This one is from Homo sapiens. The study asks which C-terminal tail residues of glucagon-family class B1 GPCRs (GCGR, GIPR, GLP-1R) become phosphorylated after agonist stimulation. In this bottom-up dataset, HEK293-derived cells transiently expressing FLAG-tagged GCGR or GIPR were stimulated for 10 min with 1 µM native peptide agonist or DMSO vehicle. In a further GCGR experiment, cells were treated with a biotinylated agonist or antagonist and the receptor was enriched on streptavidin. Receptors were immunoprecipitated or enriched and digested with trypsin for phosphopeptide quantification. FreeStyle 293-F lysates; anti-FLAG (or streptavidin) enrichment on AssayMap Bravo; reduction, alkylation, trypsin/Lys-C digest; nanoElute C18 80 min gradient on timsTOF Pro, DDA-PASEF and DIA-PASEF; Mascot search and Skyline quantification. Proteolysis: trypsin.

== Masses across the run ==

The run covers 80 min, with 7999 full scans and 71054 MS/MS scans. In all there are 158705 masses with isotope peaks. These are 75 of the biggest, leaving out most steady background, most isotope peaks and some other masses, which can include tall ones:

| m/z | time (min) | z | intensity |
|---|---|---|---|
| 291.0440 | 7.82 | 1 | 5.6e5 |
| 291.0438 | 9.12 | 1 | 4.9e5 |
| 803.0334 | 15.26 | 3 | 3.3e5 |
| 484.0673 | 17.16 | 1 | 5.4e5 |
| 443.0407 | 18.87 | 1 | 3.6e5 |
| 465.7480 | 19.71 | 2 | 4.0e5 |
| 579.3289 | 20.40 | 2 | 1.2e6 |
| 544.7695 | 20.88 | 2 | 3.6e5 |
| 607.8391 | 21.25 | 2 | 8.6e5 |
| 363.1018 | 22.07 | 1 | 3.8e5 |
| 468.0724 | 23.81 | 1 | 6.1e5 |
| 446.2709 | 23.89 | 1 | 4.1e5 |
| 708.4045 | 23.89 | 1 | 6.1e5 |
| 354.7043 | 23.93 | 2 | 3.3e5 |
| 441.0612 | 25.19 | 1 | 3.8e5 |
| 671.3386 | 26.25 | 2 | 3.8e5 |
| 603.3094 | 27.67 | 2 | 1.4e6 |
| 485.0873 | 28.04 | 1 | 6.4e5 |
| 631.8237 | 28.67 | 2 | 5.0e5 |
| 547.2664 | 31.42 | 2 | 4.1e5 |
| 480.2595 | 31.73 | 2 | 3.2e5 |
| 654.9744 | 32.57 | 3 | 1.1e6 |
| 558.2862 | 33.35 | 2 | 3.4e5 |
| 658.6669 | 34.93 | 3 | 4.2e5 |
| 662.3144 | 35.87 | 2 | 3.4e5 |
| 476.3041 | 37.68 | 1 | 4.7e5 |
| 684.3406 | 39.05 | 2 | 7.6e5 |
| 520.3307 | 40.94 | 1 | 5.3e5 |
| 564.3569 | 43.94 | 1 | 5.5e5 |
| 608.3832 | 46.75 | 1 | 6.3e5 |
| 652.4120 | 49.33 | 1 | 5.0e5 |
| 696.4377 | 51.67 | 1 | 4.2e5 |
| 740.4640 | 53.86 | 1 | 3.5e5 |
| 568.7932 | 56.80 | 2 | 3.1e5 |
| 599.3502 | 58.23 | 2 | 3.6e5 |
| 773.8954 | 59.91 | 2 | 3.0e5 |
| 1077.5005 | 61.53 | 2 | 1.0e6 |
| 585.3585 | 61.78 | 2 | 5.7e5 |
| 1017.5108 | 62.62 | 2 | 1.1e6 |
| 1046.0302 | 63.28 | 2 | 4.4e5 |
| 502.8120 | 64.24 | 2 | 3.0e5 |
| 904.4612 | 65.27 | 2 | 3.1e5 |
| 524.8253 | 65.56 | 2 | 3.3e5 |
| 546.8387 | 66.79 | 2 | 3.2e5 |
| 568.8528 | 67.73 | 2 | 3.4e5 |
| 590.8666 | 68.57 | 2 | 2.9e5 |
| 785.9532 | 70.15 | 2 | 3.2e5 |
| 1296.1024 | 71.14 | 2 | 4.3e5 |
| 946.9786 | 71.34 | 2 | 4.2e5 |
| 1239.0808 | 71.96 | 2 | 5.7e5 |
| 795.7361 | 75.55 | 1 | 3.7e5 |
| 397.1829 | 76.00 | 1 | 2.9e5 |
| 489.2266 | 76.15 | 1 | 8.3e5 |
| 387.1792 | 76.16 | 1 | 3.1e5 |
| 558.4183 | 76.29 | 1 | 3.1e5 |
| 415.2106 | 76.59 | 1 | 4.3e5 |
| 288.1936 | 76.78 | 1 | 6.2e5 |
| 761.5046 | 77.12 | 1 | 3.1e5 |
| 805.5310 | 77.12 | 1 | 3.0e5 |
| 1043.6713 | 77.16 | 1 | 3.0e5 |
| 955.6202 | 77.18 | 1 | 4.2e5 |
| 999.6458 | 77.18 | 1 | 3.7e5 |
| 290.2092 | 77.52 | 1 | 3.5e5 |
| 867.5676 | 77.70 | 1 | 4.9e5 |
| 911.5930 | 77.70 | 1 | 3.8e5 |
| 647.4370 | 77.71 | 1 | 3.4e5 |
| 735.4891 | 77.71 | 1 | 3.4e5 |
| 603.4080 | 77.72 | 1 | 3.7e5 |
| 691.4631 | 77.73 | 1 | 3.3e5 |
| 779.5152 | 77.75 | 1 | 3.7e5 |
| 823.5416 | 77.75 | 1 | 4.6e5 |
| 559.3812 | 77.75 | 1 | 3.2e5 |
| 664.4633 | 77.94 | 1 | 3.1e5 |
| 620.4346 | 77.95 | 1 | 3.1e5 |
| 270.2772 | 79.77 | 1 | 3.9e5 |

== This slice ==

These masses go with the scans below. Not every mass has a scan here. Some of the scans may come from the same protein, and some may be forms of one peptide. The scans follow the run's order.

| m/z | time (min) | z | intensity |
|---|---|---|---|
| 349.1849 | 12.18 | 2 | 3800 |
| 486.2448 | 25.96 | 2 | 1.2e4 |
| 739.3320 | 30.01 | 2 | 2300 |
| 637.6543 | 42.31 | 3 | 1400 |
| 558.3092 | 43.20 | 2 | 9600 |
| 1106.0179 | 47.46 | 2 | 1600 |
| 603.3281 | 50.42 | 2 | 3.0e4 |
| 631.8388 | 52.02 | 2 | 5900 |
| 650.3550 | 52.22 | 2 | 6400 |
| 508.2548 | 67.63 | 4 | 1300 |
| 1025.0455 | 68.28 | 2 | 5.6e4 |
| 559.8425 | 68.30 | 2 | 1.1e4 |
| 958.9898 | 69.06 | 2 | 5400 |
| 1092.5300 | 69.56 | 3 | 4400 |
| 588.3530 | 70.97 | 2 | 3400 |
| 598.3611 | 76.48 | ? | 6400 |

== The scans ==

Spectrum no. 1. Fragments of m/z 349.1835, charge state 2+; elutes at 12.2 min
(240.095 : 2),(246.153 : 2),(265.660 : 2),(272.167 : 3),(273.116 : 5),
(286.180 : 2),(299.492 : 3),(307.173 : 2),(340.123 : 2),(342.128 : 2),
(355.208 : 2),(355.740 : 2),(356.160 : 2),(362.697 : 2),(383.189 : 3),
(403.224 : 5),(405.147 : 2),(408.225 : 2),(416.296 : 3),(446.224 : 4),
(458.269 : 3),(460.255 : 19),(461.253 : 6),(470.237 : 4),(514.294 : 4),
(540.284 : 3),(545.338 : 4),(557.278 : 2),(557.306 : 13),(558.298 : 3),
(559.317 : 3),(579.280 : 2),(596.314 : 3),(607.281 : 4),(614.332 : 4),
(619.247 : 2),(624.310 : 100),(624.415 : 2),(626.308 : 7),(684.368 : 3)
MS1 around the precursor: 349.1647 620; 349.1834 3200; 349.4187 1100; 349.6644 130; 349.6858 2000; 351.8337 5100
Peptide call: none found

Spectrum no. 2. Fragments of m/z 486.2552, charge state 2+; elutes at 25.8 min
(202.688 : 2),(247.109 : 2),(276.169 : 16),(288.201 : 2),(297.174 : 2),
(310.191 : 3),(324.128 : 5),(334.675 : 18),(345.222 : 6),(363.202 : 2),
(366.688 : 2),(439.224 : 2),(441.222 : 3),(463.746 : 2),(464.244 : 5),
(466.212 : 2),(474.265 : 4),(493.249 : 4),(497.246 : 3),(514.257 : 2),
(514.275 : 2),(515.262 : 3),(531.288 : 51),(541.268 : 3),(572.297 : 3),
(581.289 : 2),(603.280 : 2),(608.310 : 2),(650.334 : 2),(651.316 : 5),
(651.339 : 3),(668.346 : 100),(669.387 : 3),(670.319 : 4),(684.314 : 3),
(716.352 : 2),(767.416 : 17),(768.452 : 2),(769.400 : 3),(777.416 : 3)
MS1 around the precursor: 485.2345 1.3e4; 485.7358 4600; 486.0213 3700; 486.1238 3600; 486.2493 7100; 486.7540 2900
Peptide call: [Carbamidomethyl]-FVHGEGLR (high)
Source protein: Translocator protein (TSPO, P30536)
Peak labels:
276.169 → a2
288.201 → y2
324.128 → internal HGE
334.675 → y6²⁺
345.222 → y3
441.222 → b3
474.265 → y4
514.257 → y5-NH3
531.288 → y5
650.334 → y6-H2O
651.316 → y6-NH3
668.346 → y6
684.314 → b6
767.416 → y7

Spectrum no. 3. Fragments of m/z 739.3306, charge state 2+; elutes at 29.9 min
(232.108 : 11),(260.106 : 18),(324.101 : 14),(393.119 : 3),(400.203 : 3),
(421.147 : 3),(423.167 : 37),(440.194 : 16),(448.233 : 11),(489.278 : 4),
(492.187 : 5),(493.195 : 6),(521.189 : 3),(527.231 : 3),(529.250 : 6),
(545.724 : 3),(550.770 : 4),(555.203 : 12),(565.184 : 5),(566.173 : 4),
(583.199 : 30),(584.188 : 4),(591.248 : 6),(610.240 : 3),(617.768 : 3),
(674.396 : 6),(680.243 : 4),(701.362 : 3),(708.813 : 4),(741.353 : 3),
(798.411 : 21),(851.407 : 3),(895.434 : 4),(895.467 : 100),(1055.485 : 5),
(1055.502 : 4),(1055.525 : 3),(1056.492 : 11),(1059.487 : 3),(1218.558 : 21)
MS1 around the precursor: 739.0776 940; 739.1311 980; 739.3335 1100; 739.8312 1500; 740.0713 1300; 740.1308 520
Peptide call: C[Carbamidomethyl]VYC[Carbamidomethyl]PPPDQVSR (very high)
Source protein: Peroxisomal ATPase PEX1 (PEX1, O43933)
Peak labels:
232.108 → a2
260.106 → b2
324.101 → internal YC[Carbamidomethyl]
423.167 → b3
448.233 → y8²⁺
489.278 → y4
555.203 → a4
565.184 → b4-H2O
583.199 → b4
680.243 → b5
701.362 → y6
798.411 → y7
895.467 → y8
1055.502 → y9
1218.558 → y10

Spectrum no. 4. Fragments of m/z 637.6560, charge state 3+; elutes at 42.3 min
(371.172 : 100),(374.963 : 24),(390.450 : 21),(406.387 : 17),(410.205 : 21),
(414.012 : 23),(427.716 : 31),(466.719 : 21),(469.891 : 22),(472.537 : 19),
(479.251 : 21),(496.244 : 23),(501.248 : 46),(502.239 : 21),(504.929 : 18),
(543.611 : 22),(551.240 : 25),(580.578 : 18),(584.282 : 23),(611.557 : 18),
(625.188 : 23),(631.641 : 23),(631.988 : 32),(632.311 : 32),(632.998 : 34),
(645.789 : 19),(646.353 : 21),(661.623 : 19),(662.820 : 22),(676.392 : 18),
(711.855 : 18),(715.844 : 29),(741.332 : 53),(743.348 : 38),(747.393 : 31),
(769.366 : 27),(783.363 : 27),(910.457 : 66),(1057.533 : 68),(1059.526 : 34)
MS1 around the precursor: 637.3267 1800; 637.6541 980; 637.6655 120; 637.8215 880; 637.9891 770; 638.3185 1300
Peptide call: [Carbamidomethyl]-QRFDHIFYTGNTAVGK (very low) or QRFDH[Carbamidomethyl]IFYTGNTAVGK (very low)
Source protein: Aldehyde dehydrogenase family 3 member A2 (ALDH3A2, P51648), if the peptide is right
Peak labels, assuming the first:
371.172 → b5²⁺
427.716 → b6²⁺
501.248 → b7²⁺
631.641 → precursor-H2O³⁺
631.988 → precursor-NH3³⁺
646.353 → y7
711.855 → y13²⁺
741.332 → b5
747.393 → y8
769.366 → b12²⁺
910.457 → y9
1057.533 → y10

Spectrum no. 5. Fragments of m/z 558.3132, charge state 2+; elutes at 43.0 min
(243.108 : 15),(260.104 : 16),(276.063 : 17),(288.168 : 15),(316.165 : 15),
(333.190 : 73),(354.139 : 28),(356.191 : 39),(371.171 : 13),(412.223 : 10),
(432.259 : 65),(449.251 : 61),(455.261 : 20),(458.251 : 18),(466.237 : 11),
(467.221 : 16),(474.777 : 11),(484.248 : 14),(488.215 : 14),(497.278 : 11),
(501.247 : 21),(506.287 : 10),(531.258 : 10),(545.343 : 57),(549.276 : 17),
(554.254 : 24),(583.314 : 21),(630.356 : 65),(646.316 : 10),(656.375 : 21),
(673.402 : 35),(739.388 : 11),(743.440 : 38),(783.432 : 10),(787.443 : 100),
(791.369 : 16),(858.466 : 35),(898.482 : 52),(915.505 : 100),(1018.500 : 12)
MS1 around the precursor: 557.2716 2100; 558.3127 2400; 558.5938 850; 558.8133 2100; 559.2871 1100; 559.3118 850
Peptide call: SLQNQIVWK (very high)
Source protein: Aldehyde dehydrogenase family 3 member A2 (ALDH3A2, P51648)
Peak labels:
243.108 → internal QN
316.165 → y2-NH3
333.190 → y2
356.191 → internal LQN
432.259 → y3
455.261 → internal NQIV
458.251 → y7²⁺
484.248 → internal LQNQ
506.287 → y8-NH3²⁺
545.343 → y4
554.254 → b5-NH3
656.375 → y5-NH3
673.402 → y5
783.432 → b7
787.443 → y6
898.482 → y7-NH3
915.505 → y7

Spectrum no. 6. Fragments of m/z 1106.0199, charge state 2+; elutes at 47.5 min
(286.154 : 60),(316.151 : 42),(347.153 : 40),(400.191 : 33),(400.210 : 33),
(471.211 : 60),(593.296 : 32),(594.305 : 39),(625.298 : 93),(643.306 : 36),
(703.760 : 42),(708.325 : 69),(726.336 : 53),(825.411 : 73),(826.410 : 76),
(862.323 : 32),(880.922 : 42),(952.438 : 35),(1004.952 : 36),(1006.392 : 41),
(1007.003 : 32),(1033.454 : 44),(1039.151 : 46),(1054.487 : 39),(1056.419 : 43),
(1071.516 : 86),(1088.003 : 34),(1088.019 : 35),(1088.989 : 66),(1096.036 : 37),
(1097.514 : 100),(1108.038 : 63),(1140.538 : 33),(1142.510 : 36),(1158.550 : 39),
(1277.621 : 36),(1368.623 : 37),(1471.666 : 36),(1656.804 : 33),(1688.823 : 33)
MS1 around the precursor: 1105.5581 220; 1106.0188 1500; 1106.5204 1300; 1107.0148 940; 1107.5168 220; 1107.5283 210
Peptide call: [Carbamidomethyl]-IGGDAATTVNNSTPDFGFGGQK (very low)
Source protein: Far upstream element-binding protein 2 (KHSRP, Q92945), if the peptide is right
Peak labels:
400.191 → b4
471.211 → b5
593.296 → y6
625.298 → b7-H2O
643.306 → b7
726.336 → b8-H2O
825.411 → b9-H2O
826.410 → b9-H2O isotope
952.438 → y9
1054.487 → b11-NH3
1071.516 → b11
1097.514 → precursor-NH3²⁺
1140.538 → y11
1158.550 → b12
1368.623 → y13
1471.666 → b15

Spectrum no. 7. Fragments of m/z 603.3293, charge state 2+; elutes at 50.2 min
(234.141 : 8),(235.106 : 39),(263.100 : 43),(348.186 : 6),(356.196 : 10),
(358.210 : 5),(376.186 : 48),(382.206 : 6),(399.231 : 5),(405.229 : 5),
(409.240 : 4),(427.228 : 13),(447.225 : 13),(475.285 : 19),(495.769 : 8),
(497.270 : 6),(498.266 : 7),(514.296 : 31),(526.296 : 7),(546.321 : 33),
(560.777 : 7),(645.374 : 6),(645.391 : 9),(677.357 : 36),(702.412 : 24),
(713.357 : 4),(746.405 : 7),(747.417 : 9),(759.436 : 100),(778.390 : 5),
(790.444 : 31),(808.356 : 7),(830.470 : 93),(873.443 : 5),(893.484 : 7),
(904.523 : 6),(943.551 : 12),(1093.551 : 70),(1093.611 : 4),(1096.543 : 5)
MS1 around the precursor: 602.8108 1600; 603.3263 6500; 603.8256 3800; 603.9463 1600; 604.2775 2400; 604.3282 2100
Peptide call: DFLAGGVAAAVSK (very high)
Source protein: ADP/ATP translocase 1 (SLC25A4, P12235)
Peak labels:
234.141 → y2
235.106 → a2
263.100 → b2
348.186 → a3
376.186 → b3
447.225 → b4
475.285 → y5
546.321 → y6
645.391 → y7
702.412 → y8
713.357 → b8-H2O
759.436 → y9
830.470 → y10
873.443 → b10
943.551 → y11

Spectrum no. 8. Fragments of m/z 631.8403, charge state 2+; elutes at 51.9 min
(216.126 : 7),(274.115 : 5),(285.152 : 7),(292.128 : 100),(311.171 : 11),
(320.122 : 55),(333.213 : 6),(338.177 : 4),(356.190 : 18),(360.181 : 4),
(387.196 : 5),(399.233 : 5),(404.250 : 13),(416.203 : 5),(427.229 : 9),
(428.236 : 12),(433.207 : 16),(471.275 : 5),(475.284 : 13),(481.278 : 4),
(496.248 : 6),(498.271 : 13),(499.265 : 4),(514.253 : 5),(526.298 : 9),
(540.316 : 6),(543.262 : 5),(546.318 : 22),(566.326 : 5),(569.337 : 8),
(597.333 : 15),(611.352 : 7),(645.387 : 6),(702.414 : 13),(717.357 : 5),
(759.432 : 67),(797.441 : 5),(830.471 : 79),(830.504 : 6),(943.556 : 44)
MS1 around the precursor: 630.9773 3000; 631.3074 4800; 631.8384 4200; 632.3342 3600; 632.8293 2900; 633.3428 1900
Against scan 7, this peptide measures about 57.02 Da heavier. Recurring here: that scan's y5, y6, y7, y8, y9, y10 and y11. Shifted by that mass: scan 7's b2 to 320.122, b3 to 433.207.
Peptide call: [Carbamidomethyl]-DFLAGGVAAAVSK (moderate)
Source protein: ADP/ATP translocase 1 (SLC25A4, P12235), if the peptide is right
Peak labels:
292.128 → a2
320.122 → b2
333.213 → y3
404.250 → y4
433.207 → b3
475.284 → y5
543.262 → b5-H2O
546.318 → y6
645.387 → y7
702.414 → y8
717.357 → b7
759.432 → y9
830.471 → y10
943.556 → y11

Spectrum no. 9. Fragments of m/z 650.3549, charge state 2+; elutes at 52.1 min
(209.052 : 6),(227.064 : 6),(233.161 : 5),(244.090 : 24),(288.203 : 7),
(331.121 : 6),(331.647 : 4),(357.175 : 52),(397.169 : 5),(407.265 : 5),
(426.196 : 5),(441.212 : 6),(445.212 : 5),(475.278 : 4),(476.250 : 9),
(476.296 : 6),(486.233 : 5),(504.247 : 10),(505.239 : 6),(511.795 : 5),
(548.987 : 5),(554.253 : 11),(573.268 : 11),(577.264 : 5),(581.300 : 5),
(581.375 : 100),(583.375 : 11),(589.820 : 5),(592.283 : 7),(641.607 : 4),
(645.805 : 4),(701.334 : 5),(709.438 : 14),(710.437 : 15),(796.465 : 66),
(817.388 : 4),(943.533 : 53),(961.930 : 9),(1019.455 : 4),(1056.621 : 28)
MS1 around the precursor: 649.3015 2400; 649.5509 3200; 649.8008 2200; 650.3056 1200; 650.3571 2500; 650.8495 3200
Peptide call: DQLFSQPPVLR (very high)
Source protein: Peroxisomal ATPase PEX1 (PEX1, O43933)
Peak labels:
227.064 → b2-NH3
244.090 → b2
288.203 → y2
357.175 → b3
407.265 → internal PPVL
476.250 → a4
486.233 → b4-H2O
504.247 → b4
573.268 → b5-H2O
581.375 → y5
701.334 → b6-H2O
709.438 → y6
796.465 → y7
943.533 → y8
1056.621 → y9

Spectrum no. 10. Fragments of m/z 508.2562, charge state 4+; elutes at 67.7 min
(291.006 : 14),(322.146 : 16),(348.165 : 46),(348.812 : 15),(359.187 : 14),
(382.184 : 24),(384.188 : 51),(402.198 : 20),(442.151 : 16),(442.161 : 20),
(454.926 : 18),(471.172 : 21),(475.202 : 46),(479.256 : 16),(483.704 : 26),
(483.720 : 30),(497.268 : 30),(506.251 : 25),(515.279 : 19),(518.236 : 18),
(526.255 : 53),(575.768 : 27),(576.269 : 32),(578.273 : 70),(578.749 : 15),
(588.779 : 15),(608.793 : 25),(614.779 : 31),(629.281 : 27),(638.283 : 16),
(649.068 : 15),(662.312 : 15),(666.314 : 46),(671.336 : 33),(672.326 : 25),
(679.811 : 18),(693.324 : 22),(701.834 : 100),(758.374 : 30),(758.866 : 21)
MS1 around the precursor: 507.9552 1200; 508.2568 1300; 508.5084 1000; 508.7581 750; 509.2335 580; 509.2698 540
Peptide call: QATTIIADNIIFLSDQTK with a calcium ion in place of two protons (+37.947 Da) (unlocalised) (low)
Source protein: Single-stranded DNA-binding protein, mitochondrial (SSBP1, Q04837), if the peptide is right
Peak labels:
359.187 → y3-NH3
384.188 → b4-H2O
402.198 → b4
497.268 → b5-H2O
515.279 → b5
578.273 → y5
666.314 → y11²⁺
693.324 → y12-NH3²⁺
701.834 → y12²⁺
758.374 → y13²⁺

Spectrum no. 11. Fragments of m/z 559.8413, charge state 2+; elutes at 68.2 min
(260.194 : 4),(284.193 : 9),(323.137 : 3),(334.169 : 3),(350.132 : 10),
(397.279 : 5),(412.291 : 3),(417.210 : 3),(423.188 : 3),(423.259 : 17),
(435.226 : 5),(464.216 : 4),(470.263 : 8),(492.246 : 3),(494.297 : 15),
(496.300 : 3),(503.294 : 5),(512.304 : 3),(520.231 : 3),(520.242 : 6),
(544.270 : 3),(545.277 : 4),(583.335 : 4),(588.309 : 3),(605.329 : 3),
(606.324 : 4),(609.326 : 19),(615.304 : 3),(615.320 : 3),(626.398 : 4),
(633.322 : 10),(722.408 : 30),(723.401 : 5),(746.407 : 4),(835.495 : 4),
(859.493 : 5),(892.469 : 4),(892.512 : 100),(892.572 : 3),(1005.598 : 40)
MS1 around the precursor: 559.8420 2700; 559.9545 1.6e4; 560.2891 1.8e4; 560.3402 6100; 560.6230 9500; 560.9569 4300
Peptide call: ILGLLDAYLK (very high)
Source protein: Elongation factor 1-gamma (EEF1G, P26641)
Peak labels:
260.194 → y2
284.193 → b3
350.132 → internal DAY
397.279 → b4
423.259 → y3
494.297 → y4
503.294 → y9²⁺
609.326 → y5
722.408 → y6
835.495 → y7
859.493 → b8
892.512 → y8
1005.598 → y9

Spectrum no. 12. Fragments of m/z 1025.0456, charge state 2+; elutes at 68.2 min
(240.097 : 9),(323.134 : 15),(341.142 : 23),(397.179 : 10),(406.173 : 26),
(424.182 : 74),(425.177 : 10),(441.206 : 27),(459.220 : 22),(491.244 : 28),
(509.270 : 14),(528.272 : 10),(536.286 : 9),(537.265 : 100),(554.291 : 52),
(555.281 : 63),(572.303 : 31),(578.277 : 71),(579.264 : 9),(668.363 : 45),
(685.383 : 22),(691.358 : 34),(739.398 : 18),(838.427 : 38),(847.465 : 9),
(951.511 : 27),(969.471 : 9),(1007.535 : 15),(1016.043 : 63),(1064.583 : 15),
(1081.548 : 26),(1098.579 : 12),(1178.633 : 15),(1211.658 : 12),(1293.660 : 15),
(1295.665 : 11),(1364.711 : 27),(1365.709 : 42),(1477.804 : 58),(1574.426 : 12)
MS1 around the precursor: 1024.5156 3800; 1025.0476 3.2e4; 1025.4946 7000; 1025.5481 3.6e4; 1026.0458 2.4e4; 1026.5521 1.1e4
Peptide call: [Carbamidomethyl]-QATTIIADNIIFLSDQTK (very low)
Source protein: Single-stranded DNA-binding protein, mitochondrial (SSBP1, Q04837), if the peptide is right
Peak labels:
240.097 → b2-NH3
341.142 → b3-NH3
441.206 → b4-H2O
459.220 → b4
491.244 → y4
554.291 → b5-H2O
555.281 → b5-NH3
572.303 → b5
578.277 → y5
668.363 → b6-NH3
685.383 → b6
691.358 → y6
739.398 → y13²⁺
838.427 → y7
951.511 → y8
1016.043 → precursor-H2O²⁺
1064.583 → y9
1081.548 → b10-NH3
1098.579 → b10
1178.633 → y10
1211.658 → b11
1293.660 → y11
1364.711 → y12
1365.709 → y12 isotope
1477.804 → y13

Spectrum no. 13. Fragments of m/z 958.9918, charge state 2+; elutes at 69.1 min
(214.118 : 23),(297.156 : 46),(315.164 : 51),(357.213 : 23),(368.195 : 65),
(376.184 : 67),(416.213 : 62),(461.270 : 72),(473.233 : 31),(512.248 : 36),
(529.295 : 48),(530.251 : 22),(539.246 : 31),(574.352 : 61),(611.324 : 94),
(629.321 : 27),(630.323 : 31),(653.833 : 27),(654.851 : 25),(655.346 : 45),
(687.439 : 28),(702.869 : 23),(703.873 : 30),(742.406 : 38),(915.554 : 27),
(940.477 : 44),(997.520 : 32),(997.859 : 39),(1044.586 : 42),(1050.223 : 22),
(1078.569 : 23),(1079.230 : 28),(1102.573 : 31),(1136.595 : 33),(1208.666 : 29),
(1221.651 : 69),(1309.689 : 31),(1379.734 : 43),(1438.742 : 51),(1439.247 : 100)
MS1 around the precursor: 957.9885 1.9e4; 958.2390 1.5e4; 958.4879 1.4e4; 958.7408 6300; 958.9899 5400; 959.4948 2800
Peptide call: FIDYGNYEEVLLSNIK (high)
Source protein: Isoform 3 of Tudor domain-containing protein 3 (TDRD3, Q9H7E2-3) (or a close relative)
Peak labels:
297.156 → internal LSN-H2O
315.164 → internal LSN
357.213 → y3-NH3
376.184 → b3
461.270 → y4
539.246 → b4
574.352 → y5
687.439 → y6
915.554 → y8
1044.586 → y9

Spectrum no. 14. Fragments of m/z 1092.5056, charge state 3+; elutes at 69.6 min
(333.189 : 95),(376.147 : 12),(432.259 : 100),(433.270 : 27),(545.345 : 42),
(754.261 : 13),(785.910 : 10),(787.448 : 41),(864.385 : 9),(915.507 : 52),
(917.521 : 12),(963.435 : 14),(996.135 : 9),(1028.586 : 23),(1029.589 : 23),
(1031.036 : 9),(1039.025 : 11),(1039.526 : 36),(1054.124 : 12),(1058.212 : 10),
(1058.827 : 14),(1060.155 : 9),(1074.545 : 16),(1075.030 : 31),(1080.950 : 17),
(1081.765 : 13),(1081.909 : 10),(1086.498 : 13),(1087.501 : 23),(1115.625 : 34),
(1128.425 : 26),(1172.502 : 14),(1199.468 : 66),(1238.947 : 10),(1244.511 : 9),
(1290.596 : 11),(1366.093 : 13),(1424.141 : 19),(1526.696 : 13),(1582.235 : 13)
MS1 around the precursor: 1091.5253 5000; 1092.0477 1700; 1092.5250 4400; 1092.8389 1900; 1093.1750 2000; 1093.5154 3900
Relative to scan 5, the neutral mass is about 2159.88 Da heavier. The peaks in common include scan 5's y2, y3, y4, y6 and y7.
Peptide call: YMNC[Carbamidomethyl]GQTC[Carbamidomethyl]IAPDYILC[Carbamidomethyl]EASLQNQIVWK (high)
Source protein: Aldehyde dehydrogenase family 3 member A2 (ALDH3A2, P51648)
Peak labels:
333.189 → y2
432.259 → y3
545.345 → y4
754.261 → b6
785.910 → y13-H2O²⁺
787.448 → y6
915.507 → y7
1028.586 → y8
1029.589 → y8 isotope
1039.025 → y17²⁺
1074.545 → y18²⁺
1086.498 → precursor-H2O³⁺
1115.625 → y9
1128.425 → b9
1199.468 → b10

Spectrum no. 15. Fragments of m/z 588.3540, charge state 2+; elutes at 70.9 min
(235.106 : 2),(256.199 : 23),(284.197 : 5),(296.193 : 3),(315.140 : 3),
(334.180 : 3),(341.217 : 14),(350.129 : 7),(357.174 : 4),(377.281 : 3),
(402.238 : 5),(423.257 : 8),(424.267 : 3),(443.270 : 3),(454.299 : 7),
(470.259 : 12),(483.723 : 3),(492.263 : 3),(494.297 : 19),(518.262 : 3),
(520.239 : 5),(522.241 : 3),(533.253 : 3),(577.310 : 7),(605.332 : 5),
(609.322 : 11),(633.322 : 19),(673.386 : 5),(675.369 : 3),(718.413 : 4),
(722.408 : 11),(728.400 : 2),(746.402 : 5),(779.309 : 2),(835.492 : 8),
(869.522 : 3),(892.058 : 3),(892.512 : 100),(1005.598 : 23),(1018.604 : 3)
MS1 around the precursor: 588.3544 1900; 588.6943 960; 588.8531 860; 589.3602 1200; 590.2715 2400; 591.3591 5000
Against scan 11, the neutral mass is about 57.03 Da heavier. Recurring here: scan 11's y3, y4, y5, y6, y7, y8 and y9. Shifted by that mass: scan 11's b3 to 341.217, b4 to 454.299.
Peptide call: [Carbamidomethyl]-ILGLLDAYLK (high)
Source protein: Elongation factor 1-gamma (EEF1G, P26641)
Peak labels:
235.106 → internal AY
256.199 → a2
284.197 → b2
341.217 → b3
423.257 → y3
454.299 → b4
494.297 → y4
609.322 → y5
722.408 → y6
835.492 → y7
892.512 → y8
1005.598 → y9

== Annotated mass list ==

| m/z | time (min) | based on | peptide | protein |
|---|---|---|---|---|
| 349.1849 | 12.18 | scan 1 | not assigned | - |
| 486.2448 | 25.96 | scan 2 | [Carbamidomethyl]-FVHGEGLR | TSPO |
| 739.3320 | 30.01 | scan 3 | C[Carbamidomethyl]VYC[Carbamidomethyl]PPPDQVSR | PEX1 |
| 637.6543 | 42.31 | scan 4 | [Carbamidomethyl]-QRFDHIFYTGNTAVGK (only a guess) | ALDH3A2, if the peptide is right |
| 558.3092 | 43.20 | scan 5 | SLQNQIVWK | ALDH3A2 |
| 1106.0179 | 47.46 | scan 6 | [Carbamidomethyl]-IGGDAATTVNNSTPDFGFGGQK (only a guess) | KHSRP, if the peptide is right |
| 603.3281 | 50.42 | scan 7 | DFLAGGVAAAVSK | SLC25A4 |
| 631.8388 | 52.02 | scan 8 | [Carbamidomethyl]-DFLAGGVAAAVSK (uncertain) | SLC25A4, if the peptide is right |
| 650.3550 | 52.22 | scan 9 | DQLFSQPPVLR | PEX1 |
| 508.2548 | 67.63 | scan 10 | QATTIIADNIIFLSDQTK and a calcium ion in place of two protons (+37.947 Da), position not fixed by the fragments (only a guess) | SSBP1, if the peptide is right |
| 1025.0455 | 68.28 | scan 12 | [Carbamidomethyl]-QATTIIADNIIFLSDQTK (only a guess) | SSBP1, if the peptide is right |
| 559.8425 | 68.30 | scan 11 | ILGLLDAYLK | EEF1G |
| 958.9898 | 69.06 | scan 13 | FIDYGNYEEVLLSNIK | TDRD3 (or a close relative) |
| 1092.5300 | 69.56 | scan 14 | YMNC[Carbamidomethyl]GQTC[Carbamidomethyl]IAPDYILC[Carbamidomethyl]EASLQNQIVWK | ALDH3A2 |
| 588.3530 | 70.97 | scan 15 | [Carbamidomethyl]-ILGLLDAYLK | EEF1G |
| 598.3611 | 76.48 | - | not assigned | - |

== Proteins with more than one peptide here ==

- Scans 3 and 9: 2 peptides of Peroxisomal ATPase PEX1 (PEX1, O43933). These scans cover residues 1002-1013 and 1168-1178 of its 1283 residues.
- Scans 5 and 14: 2 peptides of Aldehyde dehydrogenase family 3 member A2 (ALDH3A2, P51648). These scans cover residues 234-260 of its 485 residues. Scan 4 may belong here too.